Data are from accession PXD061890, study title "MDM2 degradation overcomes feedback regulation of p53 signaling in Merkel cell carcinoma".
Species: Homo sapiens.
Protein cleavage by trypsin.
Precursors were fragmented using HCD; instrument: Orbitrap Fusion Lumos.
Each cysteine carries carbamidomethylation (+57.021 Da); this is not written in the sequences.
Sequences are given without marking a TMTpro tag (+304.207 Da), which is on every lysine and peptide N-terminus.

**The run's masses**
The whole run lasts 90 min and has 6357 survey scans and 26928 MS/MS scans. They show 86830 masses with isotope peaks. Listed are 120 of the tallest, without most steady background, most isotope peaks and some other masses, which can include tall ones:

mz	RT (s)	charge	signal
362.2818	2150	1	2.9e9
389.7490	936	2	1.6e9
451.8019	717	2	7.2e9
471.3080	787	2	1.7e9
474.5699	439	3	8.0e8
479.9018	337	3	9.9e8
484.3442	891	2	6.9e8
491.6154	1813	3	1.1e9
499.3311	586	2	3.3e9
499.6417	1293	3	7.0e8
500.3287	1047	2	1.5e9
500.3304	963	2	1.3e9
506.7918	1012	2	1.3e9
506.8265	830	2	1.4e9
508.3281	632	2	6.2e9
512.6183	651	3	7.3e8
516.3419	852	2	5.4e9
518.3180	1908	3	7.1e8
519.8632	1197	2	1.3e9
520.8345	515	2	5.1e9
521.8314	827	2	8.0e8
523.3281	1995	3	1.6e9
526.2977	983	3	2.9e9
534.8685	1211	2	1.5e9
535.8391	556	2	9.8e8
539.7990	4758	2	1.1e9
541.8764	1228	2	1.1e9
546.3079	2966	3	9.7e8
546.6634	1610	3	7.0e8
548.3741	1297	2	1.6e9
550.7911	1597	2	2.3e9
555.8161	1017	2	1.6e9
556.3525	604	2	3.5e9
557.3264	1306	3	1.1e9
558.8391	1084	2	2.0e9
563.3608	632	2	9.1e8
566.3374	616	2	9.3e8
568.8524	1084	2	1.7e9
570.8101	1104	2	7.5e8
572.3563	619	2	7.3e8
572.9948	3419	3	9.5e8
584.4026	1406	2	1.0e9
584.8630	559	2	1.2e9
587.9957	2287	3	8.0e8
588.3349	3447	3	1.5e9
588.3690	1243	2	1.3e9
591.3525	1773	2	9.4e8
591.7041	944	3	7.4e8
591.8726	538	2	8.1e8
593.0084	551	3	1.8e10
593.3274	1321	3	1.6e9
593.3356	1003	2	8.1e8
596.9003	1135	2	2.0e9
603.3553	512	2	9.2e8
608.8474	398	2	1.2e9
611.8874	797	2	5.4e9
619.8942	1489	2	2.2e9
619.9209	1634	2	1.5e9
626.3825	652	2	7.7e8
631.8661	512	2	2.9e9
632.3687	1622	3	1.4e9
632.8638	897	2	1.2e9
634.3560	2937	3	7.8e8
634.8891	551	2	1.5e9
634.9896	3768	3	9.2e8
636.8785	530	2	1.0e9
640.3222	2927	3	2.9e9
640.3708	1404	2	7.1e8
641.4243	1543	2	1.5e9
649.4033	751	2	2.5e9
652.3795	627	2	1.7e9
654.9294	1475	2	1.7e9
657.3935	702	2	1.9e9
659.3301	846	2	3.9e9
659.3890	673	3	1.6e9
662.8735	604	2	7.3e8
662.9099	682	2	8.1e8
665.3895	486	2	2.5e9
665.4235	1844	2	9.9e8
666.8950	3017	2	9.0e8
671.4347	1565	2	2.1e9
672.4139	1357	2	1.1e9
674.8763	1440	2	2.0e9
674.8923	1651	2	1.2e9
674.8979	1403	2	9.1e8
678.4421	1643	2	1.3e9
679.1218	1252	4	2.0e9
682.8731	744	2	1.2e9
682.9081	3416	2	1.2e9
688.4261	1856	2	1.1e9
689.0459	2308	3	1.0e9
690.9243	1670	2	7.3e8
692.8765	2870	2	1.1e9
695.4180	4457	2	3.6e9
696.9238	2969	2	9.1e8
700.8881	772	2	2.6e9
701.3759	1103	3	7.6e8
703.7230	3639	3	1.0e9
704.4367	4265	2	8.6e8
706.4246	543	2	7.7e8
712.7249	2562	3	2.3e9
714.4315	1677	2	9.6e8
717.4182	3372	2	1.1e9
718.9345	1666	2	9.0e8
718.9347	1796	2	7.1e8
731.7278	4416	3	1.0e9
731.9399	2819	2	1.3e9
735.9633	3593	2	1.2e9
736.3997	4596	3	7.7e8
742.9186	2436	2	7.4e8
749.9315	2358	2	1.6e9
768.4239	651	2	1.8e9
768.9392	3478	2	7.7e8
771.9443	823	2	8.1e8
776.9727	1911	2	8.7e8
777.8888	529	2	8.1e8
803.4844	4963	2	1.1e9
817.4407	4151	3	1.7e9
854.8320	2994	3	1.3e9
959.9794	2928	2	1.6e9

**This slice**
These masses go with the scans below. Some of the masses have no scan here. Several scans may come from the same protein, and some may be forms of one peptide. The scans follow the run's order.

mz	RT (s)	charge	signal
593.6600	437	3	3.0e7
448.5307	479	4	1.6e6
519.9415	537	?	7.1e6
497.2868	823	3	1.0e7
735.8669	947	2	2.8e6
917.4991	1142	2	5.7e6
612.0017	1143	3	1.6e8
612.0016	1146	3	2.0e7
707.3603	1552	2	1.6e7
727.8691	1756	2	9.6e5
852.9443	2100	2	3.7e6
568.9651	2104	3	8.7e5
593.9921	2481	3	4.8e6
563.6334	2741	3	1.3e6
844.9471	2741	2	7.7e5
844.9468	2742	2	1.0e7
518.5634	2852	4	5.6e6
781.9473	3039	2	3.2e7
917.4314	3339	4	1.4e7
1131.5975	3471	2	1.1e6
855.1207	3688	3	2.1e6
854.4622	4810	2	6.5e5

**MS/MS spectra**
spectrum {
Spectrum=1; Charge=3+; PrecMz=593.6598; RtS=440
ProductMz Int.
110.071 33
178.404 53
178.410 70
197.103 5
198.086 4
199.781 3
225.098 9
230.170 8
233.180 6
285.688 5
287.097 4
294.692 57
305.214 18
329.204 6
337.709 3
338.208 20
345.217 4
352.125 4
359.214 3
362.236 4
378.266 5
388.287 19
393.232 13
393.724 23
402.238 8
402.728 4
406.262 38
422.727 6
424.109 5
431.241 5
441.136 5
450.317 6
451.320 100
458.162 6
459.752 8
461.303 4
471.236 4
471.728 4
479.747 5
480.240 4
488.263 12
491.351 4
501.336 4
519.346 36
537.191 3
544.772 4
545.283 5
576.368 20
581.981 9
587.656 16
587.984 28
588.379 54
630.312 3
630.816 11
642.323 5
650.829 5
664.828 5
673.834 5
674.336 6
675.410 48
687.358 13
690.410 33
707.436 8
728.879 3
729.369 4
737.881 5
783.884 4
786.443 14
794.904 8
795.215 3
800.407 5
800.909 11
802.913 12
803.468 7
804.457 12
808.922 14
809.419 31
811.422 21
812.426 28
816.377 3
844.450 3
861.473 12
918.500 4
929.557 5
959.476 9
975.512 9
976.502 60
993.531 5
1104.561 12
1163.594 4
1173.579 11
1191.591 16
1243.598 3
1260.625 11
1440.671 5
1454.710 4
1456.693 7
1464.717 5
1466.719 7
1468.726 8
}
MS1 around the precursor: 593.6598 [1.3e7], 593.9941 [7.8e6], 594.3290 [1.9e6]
Peak labels: Imm-H at 110.071, int(SH-CO) at 197.103, int(SH) at 225.098, int(NGD) at 287.097, y2++ at 294.692, tag ion at 305.214, y3-H2O++ at 329.204, y3++ at 338.208, a1+ at 378.266, y4-H2O++ at 393.232, y4-NH3++ at 393.724, y4++ at 402.238, b1+ at 406.262, y1+ at 451.320, y5++ at 459.752, y6-NH3++ at 479.747, y6++ at 488.263, a2+ at 491.351, b2-H2O+ at 501.336, b2+ at 519.346, y7++ at 545.283, b3+ at 576.368, parent-H2O+++ at 587.656, parent-NH3+++ at 587.984, y2+ at 588.379, y9++ at 630.816, b10++ at 664.828, y3+ at 675.410, y10++ at 687.358, b4+ at 690.410, b5-H2O+ at 786.443, y4+ at 803.468, b5+ at 804.457, b6-NH3+ at 844.450, b6+ at 861.473, y5+ at 918.500, b7-NH3+ at 959.476, y6+ at 975.512, b7+ at 976.502, b8+ at 1104.561, a9+ at 1163.594, b9-H2O+ at 1173.579, b9+ at 1191.591, y9-NH3+ at 1243.598, y9+ at 1260.625
Top candidate: TIGNNGDQSHK 0.99
From: Dehydrogenase/reductase SDR family member 7 (DHRS7, Q9Y394)

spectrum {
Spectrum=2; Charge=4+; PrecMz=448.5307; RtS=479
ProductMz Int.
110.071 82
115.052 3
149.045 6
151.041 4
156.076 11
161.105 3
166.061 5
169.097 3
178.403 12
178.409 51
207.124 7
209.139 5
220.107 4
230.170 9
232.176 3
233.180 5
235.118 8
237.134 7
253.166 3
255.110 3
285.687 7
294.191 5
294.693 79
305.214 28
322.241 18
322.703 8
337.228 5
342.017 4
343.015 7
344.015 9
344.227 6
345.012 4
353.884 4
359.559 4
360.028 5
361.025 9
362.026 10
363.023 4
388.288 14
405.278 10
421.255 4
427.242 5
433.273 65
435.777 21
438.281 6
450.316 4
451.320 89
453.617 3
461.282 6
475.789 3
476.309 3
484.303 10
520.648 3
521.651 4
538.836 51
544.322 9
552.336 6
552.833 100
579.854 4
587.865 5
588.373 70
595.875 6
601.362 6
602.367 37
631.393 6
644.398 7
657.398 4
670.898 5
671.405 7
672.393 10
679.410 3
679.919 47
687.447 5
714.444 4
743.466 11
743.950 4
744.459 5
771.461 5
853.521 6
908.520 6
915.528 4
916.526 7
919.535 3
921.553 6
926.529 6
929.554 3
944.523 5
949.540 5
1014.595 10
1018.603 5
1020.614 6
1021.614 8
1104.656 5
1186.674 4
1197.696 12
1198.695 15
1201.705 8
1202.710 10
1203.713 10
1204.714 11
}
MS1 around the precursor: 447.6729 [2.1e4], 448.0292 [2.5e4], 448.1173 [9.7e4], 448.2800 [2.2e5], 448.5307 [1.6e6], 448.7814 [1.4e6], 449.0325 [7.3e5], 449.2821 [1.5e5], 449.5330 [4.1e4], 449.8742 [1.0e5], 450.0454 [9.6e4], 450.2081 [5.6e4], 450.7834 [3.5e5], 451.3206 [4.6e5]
Peak labels: Imm-H at 110.071, int(PA) at 169.097, int(PH-CO) at 207.124, int(HV-CO) at 209.139, int(PH) at 235.118, int(HV) at 237.134, y2++ at 294.693, tag ion at 305.214, y3++ at 344.227, a1+ at 405.278, b1+ at 433.273, b5++ at 435.777, int(PALR) at 438.281, y1+ at 451.320, y9+++ at 453.617, y5++ at 461.282, b6-NH3++ at 475.789, b6++ at 484.303, b7-NH3++ at 544.322, b7++ at 552.833, y2+ at 588.373, y7++ at 595.875, b3+ at 601.362, b8++ at 602.367, y8++ at 631.393, b9++ at 670.898, y9-NH3++ at 671.405, int(PALRPH) at 672.393, y9++ at 679.919, y3+ at 687.447, b4+ at 714.444, b5-NH3+ at 853.521, y5+ at 921.553, b7+ at 1104.656
Top candidate: QPALRPHVHK 0.99
From: Insulin gene enhancer protein ISL-1 (ISL1, P61371) (or a close relative)

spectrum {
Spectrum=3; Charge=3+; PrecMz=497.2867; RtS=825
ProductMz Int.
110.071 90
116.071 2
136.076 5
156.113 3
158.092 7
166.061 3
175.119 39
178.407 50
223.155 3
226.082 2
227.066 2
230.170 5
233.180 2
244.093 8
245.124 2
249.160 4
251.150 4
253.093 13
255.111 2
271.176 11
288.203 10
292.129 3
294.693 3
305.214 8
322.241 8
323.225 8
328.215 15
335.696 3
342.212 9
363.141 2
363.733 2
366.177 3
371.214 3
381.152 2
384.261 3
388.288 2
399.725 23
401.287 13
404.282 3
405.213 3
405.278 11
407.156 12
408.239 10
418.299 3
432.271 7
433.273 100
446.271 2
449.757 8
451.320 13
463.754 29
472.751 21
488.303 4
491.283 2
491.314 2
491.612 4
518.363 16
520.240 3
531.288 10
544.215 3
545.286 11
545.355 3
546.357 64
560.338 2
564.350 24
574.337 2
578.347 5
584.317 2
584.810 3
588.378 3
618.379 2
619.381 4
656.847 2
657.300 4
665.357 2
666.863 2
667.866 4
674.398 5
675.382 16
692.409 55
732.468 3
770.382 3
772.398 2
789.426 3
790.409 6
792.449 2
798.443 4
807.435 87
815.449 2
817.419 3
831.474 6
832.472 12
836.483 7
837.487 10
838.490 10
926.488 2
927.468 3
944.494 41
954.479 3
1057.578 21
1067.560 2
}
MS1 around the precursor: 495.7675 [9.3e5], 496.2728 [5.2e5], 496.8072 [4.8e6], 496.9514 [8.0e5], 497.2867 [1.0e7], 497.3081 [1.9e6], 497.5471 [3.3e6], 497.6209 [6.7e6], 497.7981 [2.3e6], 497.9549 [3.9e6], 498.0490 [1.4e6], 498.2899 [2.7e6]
Peak labels: Imm-H at 110.071, Imm-Y at 136.076, y1-NH3+ at 158.092, y1+ at 175.119, int(IH-CO) at 223.155, int(DQ) at 244.093, int(IH) at 251.150, int(HD) at 253.093, y2-NH3+ at 271.176, y2+ at 288.203, int(QY) at 292.129, tag ion at 305.214, b3++ at 342.212, int(IHD) at 366.177, int(HDQ) at 381.152, y3-NH3+ at 384.261, b4++ at 399.725, y3+ at 401.287, int(QYI) at 405.213, a1+ at 405.278, int(DQY) at 407.156, b1+ at 433.273, b5++ at 463.754, y7++ at 472.751, parent-H2O+++ at 491.283, parent-NH3+++ at 491.612, a2+ at 518.363, int(DQYI) at 520.240, int(HDQY) at 544.215, b6++ at 545.286, b2+ at 546.357, y4+ at 564.350, y5-NH3+ at 675.382, y5+ at 692.409, y6-H2O+ at 789.426, y6-NH3+ at 790.409, b4+ at 798.443, y6+ at 807.435, y7-NH3+ at 927.468, y7+ at 944.494, y8+ at 1057.578
Top candidate: QIHDQYILR 0.99
From: Insulin gene enhancer protein ISL-1 (ISL1, P61371)

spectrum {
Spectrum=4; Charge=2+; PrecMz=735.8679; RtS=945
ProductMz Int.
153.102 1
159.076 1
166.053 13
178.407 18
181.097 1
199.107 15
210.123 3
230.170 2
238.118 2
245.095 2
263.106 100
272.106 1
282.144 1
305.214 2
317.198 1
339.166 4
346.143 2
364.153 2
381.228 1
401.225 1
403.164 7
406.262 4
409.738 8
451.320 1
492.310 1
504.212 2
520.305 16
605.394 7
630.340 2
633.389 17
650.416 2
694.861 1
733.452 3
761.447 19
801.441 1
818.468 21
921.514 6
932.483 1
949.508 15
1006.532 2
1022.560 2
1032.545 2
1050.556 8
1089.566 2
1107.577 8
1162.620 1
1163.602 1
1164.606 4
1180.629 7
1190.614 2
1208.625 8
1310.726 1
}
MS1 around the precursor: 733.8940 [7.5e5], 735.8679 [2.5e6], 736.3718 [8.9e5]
Peak labels: int(TG) at 159.076, y1+ at 166.053, y2-CH4SO+ at 199.107, y2-H2O+ at 245.095, y2+ at 263.106, tag ion at 305.214, y3-H2O+ at 346.143, y3+ at 364.153, y4-H2O+ at 403.164, b1+ at 406.262, a2+ at 492.310, y5-H2O+ at 504.212, b2+ at 520.305, a3+ at 605.394, b3+ at 633.389, a4+ at 733.452, b4+ at 761.447, b5-NH3+ at 801.441, b5+ at 818.468, a6+ at 921.514, b6-NH3+ at 932.483, b6+ at 949.508, a7+ at 1022.560, b7-H2O+ at 1032.545, b7+ at 1050.556, b8-H2O+ at 1089.566, b8+ at 1107.577, a9+ at 1180.629, b9-H2O+ at 1190.614, b9+ at 1208.625
Top candidate: TNIQGMTGTPM(ox) 0.99
From: Insulin gene enhancer protein ISL-1 (ISL1, P61371)

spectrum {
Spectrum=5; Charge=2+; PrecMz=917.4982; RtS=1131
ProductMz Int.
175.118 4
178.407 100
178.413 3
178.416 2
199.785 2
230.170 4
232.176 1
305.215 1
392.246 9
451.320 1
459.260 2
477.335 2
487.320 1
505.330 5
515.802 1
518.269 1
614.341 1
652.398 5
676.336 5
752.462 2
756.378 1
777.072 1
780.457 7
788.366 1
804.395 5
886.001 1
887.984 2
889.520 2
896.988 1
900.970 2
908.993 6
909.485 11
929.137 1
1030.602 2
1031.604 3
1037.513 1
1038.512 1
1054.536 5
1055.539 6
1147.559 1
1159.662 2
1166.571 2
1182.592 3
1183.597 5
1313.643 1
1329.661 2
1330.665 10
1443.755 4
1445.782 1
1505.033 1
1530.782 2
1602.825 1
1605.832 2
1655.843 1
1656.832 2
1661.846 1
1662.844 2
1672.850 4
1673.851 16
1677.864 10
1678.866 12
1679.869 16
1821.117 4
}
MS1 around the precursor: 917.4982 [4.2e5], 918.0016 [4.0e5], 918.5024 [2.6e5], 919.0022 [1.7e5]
Peak labels: y1+ at 175.118, tag ion at 305.215, b1+ at 392.246, a2+ at 477.335, b2-H2O+ at 487.320, b2+ at 505.330, b6++ at 515.802, y4+ at 518.269, b8-H2O++ at 614.341, b3+ at 652.398, y6+ at 676.336, a4+ at 752.462, b4+ at 780.457, y7+ at 804.395, b6+ at 1030.602, y9-NH3+ at 1037.513, y9+ at 1054.536, y9+ iso1 at 1055.539, y10+ at 1182.592, y11+ at 1329.661
Top candidate: SIFQHIQSAQSQR 0.99
From: Thyroid hormone receptor-associated protein 3 (THRAP3, Q9Y2W1)

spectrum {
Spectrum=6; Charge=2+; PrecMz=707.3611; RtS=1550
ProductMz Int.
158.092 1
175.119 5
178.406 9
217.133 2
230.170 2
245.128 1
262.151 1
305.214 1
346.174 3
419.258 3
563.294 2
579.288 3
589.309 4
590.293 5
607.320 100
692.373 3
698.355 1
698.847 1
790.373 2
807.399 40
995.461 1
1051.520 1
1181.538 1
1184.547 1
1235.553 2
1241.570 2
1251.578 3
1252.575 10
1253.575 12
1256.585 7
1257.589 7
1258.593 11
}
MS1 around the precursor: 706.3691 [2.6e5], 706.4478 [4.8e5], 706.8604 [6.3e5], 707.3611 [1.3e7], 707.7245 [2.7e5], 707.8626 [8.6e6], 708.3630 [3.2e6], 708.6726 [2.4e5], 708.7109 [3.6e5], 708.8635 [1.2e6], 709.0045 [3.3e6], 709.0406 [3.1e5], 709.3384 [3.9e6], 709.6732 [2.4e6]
Peak labels: y1-NH3+ at 158.092, y1+ at 175.119, y2-NH3+ at 245.128, y2+ at 262.151, tag ion at 305.214, y3-NH3+ at 346.174, b1+ at 419.258, b2+ at 579.288, y5-H2O+ at 589.309, y5-NH3+ at 590.293, y5+ at 607.320, b3+ at 692.373, parent-H2O++ at 698.355, parent-NH3++ at 698.847, b4-NH3+ at 790.373, b4+ at 807.399, y8+ at 995.461, b6+ at 1051.520
Top candidate: NCLDPFTSR 0.99
From: Chaperone Ric-8A (RIC8A, Q9NPQ8)

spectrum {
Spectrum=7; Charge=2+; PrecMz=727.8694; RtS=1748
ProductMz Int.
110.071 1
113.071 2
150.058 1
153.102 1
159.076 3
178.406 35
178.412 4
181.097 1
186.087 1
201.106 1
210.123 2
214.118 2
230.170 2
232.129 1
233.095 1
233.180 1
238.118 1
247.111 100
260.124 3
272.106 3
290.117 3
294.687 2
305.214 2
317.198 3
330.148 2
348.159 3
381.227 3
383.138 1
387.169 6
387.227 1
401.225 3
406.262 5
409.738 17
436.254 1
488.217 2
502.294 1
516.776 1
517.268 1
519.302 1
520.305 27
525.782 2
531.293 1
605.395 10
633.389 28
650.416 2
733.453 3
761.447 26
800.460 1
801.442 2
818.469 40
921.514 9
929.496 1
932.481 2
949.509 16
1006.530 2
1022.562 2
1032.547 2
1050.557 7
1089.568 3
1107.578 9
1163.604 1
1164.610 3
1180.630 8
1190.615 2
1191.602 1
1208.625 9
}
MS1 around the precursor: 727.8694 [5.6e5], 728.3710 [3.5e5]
Compared with scan 4, this peptide measures about 16.00 Da lighter. Recurring here: that scan's b2+, b3+, b4+, b5+, b6+, b7+, b8+ and b9+. Moved by the same mass: that scan's y1+ to 150.058, y2+ to 247.111, y3+ to 348.159.
Peak labels: y1+ at 150.058, int(TG) at 159.076, int(QG) at 186.087, int(MT) at 233.095, y2+ at 247.111, int(TGT) at 260.124, int(GMT-H2O) at 272.106, int(GMT) at 290.117, tag ion at 305.214, y3-H2O+ at 330.148, y3+ at 348.159, y4-H2O+ at 387.169, b1+ at 406.262, y5-H2O+ at 488.217, b2-H2O+ at 502.294, b2+ at 520.305, a3+ at 605.395, b3+ at 633.389, a4+ at 733.453, b4+ at 761.447, b5-H2O+ at 800.460, b5-NH3+ at 801.442, b5+ at 818.469, a6+ at 921.514, b6-NH3+ at 932.481, b6+ at 949.509, a7+ at 1022.562, b7-H2O+ at 1032.547, b7+ at 1050.557, b8-H2O+ at 1089.568, b8+ at 1107.578, a9+ at 1180.630, b9-H2O+ at 1190.615, b9-NH3+ at 1191.602, b9+ at 1208.625
Top candidate: TNIQGMTGTPM 0.99
From: Insulin gene enhancer protein ISL-1 (ISL1, P61371)

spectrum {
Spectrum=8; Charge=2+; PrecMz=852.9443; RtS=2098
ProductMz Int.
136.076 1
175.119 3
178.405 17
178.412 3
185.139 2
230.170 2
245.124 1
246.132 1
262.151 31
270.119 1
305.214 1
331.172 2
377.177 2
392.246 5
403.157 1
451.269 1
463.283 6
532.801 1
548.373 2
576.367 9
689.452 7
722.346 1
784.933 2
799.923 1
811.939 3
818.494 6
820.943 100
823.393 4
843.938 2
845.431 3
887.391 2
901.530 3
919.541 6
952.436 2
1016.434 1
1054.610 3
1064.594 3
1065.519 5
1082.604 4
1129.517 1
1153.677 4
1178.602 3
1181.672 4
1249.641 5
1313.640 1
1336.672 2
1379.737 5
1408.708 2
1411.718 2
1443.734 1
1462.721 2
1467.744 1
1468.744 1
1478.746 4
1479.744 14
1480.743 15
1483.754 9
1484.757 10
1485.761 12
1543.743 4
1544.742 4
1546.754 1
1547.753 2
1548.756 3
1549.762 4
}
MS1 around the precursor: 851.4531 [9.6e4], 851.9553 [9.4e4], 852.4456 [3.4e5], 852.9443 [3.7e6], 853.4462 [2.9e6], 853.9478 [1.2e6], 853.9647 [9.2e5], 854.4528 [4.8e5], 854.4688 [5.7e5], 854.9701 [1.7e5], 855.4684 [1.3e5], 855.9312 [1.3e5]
Peak labels: Imm-Y at 136.076, y1+ at 175.119, y2-NH3+ at 245.124, y2+ at 262.151, tag ion at 305.214, y3+ at 377.177, b1+ at 392.246, b2+ at 463.283, a3+ at 548.373, b3+ at 576.367, b4+ at 689.452, y6-CH4SO+ at 722.346, b5+ at 818.494, parent-CH4SO++ at 820.943, y7-CH4SO+ at 823.393, parent-H2O++ at 843.938, y7+ at 887.391, b6-H2O+ at 901.530, b6+ at 919.541, y8-CH4SO+ at 952.436, y8+ at 1016.434, a7+ at 1054.610, b7-H2O+ at 1064.594, y9-CH4SO+ at 1065.519, b7+ at 1082.604, y9+ at 1129.517, a8+ at 1153.677, y10-CH4SO+ at 1178.602, b8+ at 1181.672, y11-CH4SO+ at 1249.641, y11+ at 1313.640, b10-CH4SO+ at 1379.737, b10+ at 1443.734
Top candidate: SAIIETYVM(ox)DSR 0.99
From: GRIP1-associated protein 1 (GRIPAP1, Q4V328)

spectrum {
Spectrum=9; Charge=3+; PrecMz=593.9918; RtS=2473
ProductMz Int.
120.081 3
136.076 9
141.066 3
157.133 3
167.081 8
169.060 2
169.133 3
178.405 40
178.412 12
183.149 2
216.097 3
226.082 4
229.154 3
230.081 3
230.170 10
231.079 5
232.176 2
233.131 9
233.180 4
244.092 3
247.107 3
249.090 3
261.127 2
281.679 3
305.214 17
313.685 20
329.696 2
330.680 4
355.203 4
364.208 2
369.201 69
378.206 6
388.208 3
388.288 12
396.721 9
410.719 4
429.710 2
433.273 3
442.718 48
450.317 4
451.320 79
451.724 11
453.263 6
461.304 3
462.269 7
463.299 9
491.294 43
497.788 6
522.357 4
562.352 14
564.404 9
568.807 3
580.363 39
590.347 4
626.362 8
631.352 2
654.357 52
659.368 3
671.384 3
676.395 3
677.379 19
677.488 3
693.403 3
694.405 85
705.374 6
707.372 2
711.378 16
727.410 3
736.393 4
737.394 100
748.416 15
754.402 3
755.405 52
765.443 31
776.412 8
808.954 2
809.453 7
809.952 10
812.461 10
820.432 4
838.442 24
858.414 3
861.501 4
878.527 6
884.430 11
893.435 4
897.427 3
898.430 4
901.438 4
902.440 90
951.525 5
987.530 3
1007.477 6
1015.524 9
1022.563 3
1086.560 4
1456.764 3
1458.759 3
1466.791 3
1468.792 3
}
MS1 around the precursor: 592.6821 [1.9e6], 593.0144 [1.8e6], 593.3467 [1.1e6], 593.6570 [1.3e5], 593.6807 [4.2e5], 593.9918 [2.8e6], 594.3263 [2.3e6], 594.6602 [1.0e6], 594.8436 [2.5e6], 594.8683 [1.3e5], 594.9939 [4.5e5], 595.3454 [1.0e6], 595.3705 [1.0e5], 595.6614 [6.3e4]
Peak labels: Imm-Y at 136.076, int(NE-CO) at 216.097, int(NE-H2O) at 226.082, int(TM(ox)-H2O) at 231.079, int(M(ox)L-CO) at 233.131, int(NE) at 244.092, int(TM(ox)) at 249.090, int(M(ox)L) at 261.127, y2-H2O++ at 281.679, tag ion at 305.214, y1+ at 451.320, a1+ at 463.299, b1+ at 491.294, y2-H2O+ at 562.352, y2+ at 580.363, a2+ at 626.362, b2+ at 654.357, y3-H2O+ at 676.395, y3-NH3+ at 677.379, y3+ at 694.405, a3+ at 727.410, b3-H2O+ at 737.394, y4-NH3+ at 748.416, b3+ at 755.405, y4+ at 765.443, b4-CH4SO+ at 838.442, y5-NH3+ at 861.501, y5+ at 878.527, b4-H2O+ at 884.430, b4+ at 902.440, b5-CH4SO+ at 951.525, a5+ at 987.530, b5+ at 1015.524, b6-CH4SO+ at 1022.563, b6+ at 1086.560
Top candidate: WYTM(ox)LANEK 0.99
From: SPRY domain-containing protein 4 (SPRYD4, Q8WW59)
Further peaks fit a co-eluting peptide: ELCADNPILK/3 at m/z 594.34, with y2+ at 564.404, y3+ at 677.488, b3+ at 707.372, b5+ at 893.435, b6+ at 1007.477

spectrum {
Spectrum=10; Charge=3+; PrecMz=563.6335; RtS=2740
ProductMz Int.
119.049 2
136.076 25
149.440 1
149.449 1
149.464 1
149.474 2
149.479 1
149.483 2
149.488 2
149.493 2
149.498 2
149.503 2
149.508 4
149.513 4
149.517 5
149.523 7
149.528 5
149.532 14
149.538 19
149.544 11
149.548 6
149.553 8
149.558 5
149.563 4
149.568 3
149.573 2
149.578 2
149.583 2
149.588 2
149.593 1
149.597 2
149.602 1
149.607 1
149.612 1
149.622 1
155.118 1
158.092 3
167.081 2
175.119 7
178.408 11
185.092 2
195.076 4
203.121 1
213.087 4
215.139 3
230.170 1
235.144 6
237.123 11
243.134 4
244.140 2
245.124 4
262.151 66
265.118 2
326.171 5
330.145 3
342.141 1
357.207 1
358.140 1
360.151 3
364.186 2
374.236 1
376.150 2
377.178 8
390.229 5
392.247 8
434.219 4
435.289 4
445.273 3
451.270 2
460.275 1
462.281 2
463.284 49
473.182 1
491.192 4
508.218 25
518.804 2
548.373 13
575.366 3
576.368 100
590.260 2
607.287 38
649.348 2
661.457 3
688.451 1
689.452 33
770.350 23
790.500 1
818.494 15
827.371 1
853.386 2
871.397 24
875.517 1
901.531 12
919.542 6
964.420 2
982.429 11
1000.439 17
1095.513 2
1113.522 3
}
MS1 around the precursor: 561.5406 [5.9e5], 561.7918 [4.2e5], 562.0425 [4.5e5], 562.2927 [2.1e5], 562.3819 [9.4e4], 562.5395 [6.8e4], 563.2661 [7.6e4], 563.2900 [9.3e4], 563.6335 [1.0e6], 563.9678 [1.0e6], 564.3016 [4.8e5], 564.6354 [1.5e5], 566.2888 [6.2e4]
Compared with scan 8, the neutral mass is about 16.00 Da lighter. Shared peaks include that scan's b2+, b3+, b4+, b5+, b6+, y1+, y2+ and y3+. Moved by the same mass: scan 8's y7+ to 871.397, y8+ to 1000.439, y9+ to 1113.522.
Peak labels: Imm-Y at 136.076, y1-NH3+ at 158.092, y1+ at 175.119, int(IE-CO) at 215.139, int(TY-CO) at 237.123, int(IE) at 243.134, y2-H2O+ at 244.140, y2-NH3+ at 245.124, y2+ at 262.151, int(TY) at 265.118, y3-NH3+ at 360.151, int(TYV) at 364.186, y3+ at 377.178, b1+ at 392.247, a2+ at 435.289, b2-H2O+ at 445.273, b2+ at 463.284, y4-NH3+ at 491.192, y4+ at 508.218, a3+ at 548.373, b3+ at 576.368, y5-NH3+ at 590.260, y5+ at 607.287, a4+ at 661.457, b4+ at 689.452, y6+ at 770.350, a5+ at 790.500, b5+ at 818.494, y7-H2O+ at 853.386, y7+ at 871.397, b6-H2O+ at 901.531, b6+ at 919.542, y8-H2O+ at 982.429, y8+ at 1000.439, y9-H2O+ at 1095.513, y9+ at 1113.522
Top candidate: SAIIETYVMDSR 0.99
From: GRIP1-associated protein 1 (GRIPAP1, Q4V328)

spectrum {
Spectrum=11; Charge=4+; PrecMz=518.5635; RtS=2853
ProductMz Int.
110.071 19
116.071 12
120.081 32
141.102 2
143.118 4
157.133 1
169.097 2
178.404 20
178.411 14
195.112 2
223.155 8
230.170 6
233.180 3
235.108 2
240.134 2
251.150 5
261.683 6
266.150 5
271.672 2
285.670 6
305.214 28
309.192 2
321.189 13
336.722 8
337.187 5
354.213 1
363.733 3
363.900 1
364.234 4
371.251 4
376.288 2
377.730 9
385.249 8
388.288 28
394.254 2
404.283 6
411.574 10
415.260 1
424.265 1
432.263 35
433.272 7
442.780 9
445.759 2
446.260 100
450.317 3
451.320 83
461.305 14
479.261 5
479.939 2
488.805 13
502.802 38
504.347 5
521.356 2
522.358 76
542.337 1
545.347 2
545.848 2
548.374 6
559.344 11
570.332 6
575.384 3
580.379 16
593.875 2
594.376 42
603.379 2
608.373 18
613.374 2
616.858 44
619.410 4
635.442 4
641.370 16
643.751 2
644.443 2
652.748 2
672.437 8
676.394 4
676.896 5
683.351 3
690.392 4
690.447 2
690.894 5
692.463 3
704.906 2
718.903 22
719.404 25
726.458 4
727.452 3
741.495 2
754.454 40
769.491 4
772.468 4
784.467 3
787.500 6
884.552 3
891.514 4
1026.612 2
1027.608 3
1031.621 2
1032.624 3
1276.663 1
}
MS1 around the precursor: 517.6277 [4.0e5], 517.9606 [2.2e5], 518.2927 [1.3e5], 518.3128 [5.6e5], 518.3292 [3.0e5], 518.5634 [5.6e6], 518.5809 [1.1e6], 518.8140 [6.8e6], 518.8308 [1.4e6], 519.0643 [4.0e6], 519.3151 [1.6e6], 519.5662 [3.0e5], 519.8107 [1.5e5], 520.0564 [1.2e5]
Peak labels: Imm-H at 110.071, Imm-F at 120.081, int(IH-CO) at 223.155, int(IH) at 251.150, y2++ at 261.683, b2++ at 285.670, tag ion at 305.214, b3++ at 321.189, int(IHI) at 364.234, b4++ at 377.730, b8+++ at 411.574, b1+ at 433.272, b5++ at 446.260, y1+ at 451.320, int(HIID) at 479.261, b6++ at 502.802, y2-H2O+ at 504.347, y2+ at 522.358, a2+ at 542.337, b7++ at 559.344, b2+ at 570.332, a3+ at 613.374, b8++ at 616.858, y3+ at 635.442, b3+ at 641.370, b9++ at 690.392, b9++ iso1 at 690.894, y4+ at 692.463, b10++ at 718.903, b10++ iso1 at 719.404, a4+ at 726.458, b4+ at 754.454, b5+ at 891.514
Top candidate: QHAIHIIDFGLAK 0.99
From: Casein kinase I isoform gamma-2 (CSNK1G2, P78368)

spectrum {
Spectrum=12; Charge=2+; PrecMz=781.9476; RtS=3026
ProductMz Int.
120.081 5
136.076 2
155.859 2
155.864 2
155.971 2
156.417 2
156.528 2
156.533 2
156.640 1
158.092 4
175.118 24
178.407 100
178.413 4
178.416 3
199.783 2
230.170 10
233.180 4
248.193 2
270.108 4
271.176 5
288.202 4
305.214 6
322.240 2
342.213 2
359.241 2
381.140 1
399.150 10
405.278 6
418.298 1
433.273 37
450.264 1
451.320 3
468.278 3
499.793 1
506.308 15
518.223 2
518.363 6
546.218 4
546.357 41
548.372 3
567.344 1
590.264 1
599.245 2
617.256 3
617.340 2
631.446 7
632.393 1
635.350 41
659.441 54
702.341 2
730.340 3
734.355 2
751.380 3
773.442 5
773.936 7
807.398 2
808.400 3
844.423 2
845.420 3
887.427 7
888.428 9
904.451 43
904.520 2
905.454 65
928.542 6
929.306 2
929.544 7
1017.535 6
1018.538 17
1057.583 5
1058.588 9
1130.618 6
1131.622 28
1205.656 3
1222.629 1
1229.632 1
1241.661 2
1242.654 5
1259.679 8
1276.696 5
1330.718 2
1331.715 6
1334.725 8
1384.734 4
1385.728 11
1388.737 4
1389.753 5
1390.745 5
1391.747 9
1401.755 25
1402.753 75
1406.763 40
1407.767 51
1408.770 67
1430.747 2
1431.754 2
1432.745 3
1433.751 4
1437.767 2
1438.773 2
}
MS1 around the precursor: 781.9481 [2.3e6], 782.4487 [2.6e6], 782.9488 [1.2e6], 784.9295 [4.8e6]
Peak labels: Imm-F at 120.081, y1-NH3+ at 158.092, y1+ at 175.118, int(PGD) at 270.108, y2-NH3+ at 271.176, y2+ at 288.202, tag ion at 305.214, y3-NH3+ at 342.213, y3+ at 359.241, int(PGDE) at 399.150, a1+ at 405.278, b1+ at 433.273, y4+ at 506.308, a2+ at 518.363, int(PGDEF) at 546.218, b2+ at 546.357, int(PGDEFA) at 617.256, y5-H2O+ at 617.340, a3+ at 631.446, y5+ at 635.350, b3+ at 659.441, y7+ at 807.398, y8-NH3+ at 887.427, y8+ at 904.451, b6+ at 928.542, y9+ at 1017.535, b7+ at 1057.583, y10+ at 1130.618
Top candidate: QLIPGDEFALR 0.99
From: Insulin gene enhancer protein ISL-1 (ISL1, P61371)

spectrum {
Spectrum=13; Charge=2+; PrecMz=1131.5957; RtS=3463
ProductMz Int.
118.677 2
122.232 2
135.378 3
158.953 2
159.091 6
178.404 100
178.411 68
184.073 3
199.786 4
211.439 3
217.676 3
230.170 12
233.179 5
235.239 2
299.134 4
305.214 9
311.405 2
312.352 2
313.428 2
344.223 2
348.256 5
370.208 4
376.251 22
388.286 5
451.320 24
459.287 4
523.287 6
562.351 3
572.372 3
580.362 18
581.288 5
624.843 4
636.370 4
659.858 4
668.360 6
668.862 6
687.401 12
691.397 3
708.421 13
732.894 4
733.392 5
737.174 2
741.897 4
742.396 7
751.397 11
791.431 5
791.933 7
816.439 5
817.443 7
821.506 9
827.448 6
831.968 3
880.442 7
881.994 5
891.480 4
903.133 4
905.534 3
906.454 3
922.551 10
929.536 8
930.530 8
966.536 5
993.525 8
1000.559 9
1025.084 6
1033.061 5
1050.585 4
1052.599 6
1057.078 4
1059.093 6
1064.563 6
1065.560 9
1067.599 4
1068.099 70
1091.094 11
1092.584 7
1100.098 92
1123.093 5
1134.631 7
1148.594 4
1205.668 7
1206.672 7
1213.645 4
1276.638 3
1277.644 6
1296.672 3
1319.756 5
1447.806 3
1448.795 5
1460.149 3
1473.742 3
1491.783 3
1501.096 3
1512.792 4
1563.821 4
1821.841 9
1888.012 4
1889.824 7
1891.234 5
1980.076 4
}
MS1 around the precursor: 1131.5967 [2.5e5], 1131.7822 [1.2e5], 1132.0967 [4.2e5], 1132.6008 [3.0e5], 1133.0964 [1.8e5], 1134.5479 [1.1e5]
Peak labels: tag ion at 305.214, a1+ at 348.256, b1+ at 376.251, y1+ at 451.320, b2-CH4SO+ at 459.287, b2+ at 523.287, y2-H2O+ at 562.351, b3-CH4SO+ at 572.372, y2+ at 580.362, b3+ at 636.370, b4-CH4SO+ at 687.401, y3-NH3+ at 691.397, y3+ at 708.421, b4-H2O+ at 733.392, b4+ at 751.397, b5-CH4SO+ at 816.439, y4+ at 821.506, b5+ at 880.442, y5-NH3+ at 905.534, y5+ at 922.551, b6+ at 993.525, b7-CH4SO+ at 1000.559, b7+ at 1064.563, y7-CH4SO+ at 1134.631, y8-CH4SO+ at 1205.668, y8-CH4SO+ iso1 at 1206.672, b9-CH4SO+ at 1276.638
Top candidate: AM(ox)LDELAM(ox)ETLQEK 0.99
From: GRIP1-associated protein 1 (GRIPAP1, Q4V328)

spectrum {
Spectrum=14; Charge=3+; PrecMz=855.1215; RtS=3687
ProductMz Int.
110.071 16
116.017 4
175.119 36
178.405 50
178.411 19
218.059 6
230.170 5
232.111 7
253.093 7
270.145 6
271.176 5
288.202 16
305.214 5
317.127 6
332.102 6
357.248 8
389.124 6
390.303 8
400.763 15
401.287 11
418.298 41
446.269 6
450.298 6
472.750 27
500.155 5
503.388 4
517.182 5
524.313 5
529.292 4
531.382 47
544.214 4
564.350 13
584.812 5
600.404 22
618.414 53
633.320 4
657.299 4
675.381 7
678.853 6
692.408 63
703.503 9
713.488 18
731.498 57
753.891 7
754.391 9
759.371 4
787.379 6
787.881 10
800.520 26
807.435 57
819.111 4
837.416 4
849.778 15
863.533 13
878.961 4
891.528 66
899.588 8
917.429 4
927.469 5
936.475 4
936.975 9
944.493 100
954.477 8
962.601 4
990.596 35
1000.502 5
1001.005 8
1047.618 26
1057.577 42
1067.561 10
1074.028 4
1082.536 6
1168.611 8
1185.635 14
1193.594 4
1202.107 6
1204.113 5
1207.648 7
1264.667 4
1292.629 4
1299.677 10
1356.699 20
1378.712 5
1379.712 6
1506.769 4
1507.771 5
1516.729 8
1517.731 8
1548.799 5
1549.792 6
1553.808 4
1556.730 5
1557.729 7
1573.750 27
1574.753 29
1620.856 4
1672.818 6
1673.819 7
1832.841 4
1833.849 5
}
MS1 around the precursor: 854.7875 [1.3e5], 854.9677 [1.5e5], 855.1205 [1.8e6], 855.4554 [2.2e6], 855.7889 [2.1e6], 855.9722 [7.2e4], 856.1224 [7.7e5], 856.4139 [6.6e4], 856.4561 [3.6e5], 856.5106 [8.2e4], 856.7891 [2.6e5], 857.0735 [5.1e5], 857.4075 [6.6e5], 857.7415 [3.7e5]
Compared with scan 3, the neutral mass is about 1073.50 Da heavier. Recurring here: scan 3's y2+, y3+, y4+, y5+, y6+, y7+, y7++ and y8+. Moved by the same mass, divided by the ion's charge: that scan's b1+ to 1506.769 (b11+ here), b3++ to 878.961 (b13++ here), b4++ to 936.475 (b14++ here), b5++ to 1000.502 (b15++ here).
Peak labels: Imm-H at 110.071, y1+ at 175.119, int(GC) at 218.059, int(HD) at 253.093, y2-NH3+ at 271.176, y2+ at 288.202, tag ion at 305.214, int(CVG) at 317.127, int(CGN) at 332.102, int(GCGN) at 389.124, a1+ at 390.303, y3+ at 401.287, b1+ at 418.298, y7++ at 472.750, a2+ at 503.388, y8++ at 529.292, b2+ at 531.382, int(HDQY) at 544.214, y4+ at 564.350, y9-NH3++ at 584.812, b3-H2O+ at 600.404, b3+ at 618.414, y5-NH3+ at 675.381, y11++ at 678.853, y5+ at 692.408, a4+ at 703.503, b4-H2O+ at 713.488, b4+ at 731.498, y13++ at 787.379, y13++ iso1 at 787.881, y6+ at 807.435, a5+ at 863.533, b13++ at 878.961, b5+ at 891.528, y7-NH3+ at 927.469, b14++ at 936.475, b14++ iso1 at 936.975, y7+ at 944.493, a6+ at 962.601, b6+ at 990.596, b15++ at 1000.502, b15++ iso1 at 1001.005, b7+ at 1047.618, y8+ at 1057.577, y9-NH3+ at 1168.611, y9+ at 1185.635, b8+ at 1207.648, b9+ at 1264.667, y10+ at 1299.677, y11+ at 1356.699, b10+ at 1378.712, b10+ iso1 at 1379.712, b11+ at 1506.769, b11+ iso1 at 1507.771, y12+ at 1516.729, y12+ iso1 at 1517.731, y13-NH3+ at 1556.730, y13-NH3+ iso1 at 1557.729, y13+ at 1573.750, y13+ iso1 at 1574.753, y14+ at 1672.818, y14+ iso1 at 1673.819, y15+ at 1832.841, y15+ iso1 at 1833.849
Top candidate: LISLCVGCGNQIHDQYILR 0.99
From: Insulin gene enhancer protein ISL-1 (ISL1, P61371)

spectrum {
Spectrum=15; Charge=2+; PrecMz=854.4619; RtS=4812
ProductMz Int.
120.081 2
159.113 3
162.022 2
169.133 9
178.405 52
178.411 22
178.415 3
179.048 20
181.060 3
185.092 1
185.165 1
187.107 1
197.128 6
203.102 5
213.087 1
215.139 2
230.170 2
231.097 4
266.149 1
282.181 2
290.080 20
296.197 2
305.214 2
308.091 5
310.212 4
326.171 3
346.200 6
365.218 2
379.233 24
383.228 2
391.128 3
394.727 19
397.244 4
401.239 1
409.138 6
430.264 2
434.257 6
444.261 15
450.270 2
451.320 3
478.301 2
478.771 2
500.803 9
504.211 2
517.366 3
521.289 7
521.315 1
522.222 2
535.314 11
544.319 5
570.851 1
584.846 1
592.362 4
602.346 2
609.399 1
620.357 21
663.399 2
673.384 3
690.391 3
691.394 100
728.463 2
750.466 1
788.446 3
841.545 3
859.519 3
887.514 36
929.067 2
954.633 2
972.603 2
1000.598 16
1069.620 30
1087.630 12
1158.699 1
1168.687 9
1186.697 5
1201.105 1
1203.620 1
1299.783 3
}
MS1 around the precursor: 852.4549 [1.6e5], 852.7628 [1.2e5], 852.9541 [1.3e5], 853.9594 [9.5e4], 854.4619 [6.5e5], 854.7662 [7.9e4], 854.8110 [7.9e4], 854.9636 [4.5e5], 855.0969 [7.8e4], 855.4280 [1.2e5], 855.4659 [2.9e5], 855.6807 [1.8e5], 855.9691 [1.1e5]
Peak labels: int(SV-CO) at 159.113, int(PV-CO) at 169.133, y1+ at 179.048, int(SV) at 187.107, int(PV) at 197.128, int(TE-CO) at 203.102, int(TE-H2O) at 213.087, int(LT) at 215.139, int(TE) at 231.097, y2-H2O+ at 290.080, tag ion at 305.214, y2+ at 308.091, int(PVL) at 310.212, y3-H2O+ at 391.128, int(PVLS) at 397.244, int(SVLT) at 401.239, y3+ at 409.138, b1+ at 434.257, y4-H2O+ at 504.211, b2+ at 521.289, y4+ at 522.222, a3+ at 592.362, b3-H2O+ at 602.346, int(PVLSVL) at 609.399, b3+ at 620.357, a4+ at 663.399, b4-H2O+ at 673.384, b4+ at 691.394, b5+ at 788.446, a6+ at 859.519, b6+ at 887.514, a7+ at 972.603, b7+ at 1000.598, b8-H2O+ at 1069.620, b8+ at 1087.630, a9+ at 1158.699, b9-H2O+ at 1168.687, b9+ at 1186.697, b10+ at 1299.783
Top candidate: ESVAPVLSVLTEC 0.99
From: Chaperone Ric-8A (RIC8A, Q9NPQ8)

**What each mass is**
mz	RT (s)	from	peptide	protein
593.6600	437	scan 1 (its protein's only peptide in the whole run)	TIGNNGDQSHK	DHRS7 (rests on one peptide)
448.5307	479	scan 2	QPALRPHVHK	ISL1 (or a close relative)
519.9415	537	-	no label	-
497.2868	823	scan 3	QIHDQYILR	ISL1
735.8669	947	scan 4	TNIQGMTGTPM(ox)	ISL1
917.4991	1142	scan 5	SIFQHIQSAQSQR	THRAP3
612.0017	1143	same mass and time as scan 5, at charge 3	SIFQHIQSAQSQR	THRAP3
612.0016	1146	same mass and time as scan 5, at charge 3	SIFQHIQSAQSQR	THRAP3
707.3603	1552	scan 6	NCLDPFTSR	RIC8A
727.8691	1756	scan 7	TNIQGMTGTPM	ISL1
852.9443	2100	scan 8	SAIIETYVM(ox)DSR	GRIPAP1
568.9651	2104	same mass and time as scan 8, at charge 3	SAIIETYVM(ox)DSR	GRIPAP1
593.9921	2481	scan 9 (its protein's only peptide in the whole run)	WYTM(ox)LANEK	SPRYD4 (rests on one peptide)
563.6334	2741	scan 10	SAIIETYVMDSR	GRIPAP1
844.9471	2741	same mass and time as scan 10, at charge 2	SAIIETYVMDSR	GRIPAP1
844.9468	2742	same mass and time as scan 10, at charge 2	SAIIETYVMDSR	GRIPAP1
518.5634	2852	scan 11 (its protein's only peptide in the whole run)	QHAIHIIDFGLAK	CSNK1G2 (rests on one peptide)
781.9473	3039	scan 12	QLIPGDEFALR	ISL1
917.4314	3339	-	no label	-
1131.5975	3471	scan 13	AM(ox)LDELAM(ox)ETLQEK	GRIPAP1
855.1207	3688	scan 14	LISLCVGCGNQIHDQYILR	ISL1
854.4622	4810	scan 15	ESVAPVLSVLTEC	RIC8A

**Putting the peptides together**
- Scans 2, 3, 4, 7, 12 and 14: 5 peptides of Insulin gene enhancer protein ISL-1 (ISL1, P61371). These scans cover residues 13-31, 113-123, 167-176 and 255-265 of its 349 residues. 1 of the peptides could also come from a close relative.
- Scans 6 and 15: 2 peptides of Chaperone Ric-8A (RIC8A, Q9NPQ8). These scans cover residues 78-86 and 329-341 of its 531 residues.
- Scans 8, 10 and 13: 2 peptides of GRIP1-associated protein 1 (GRIPAP1, Q4V328). These scans cover residues 431-444 and 747-758 of its 841 residues.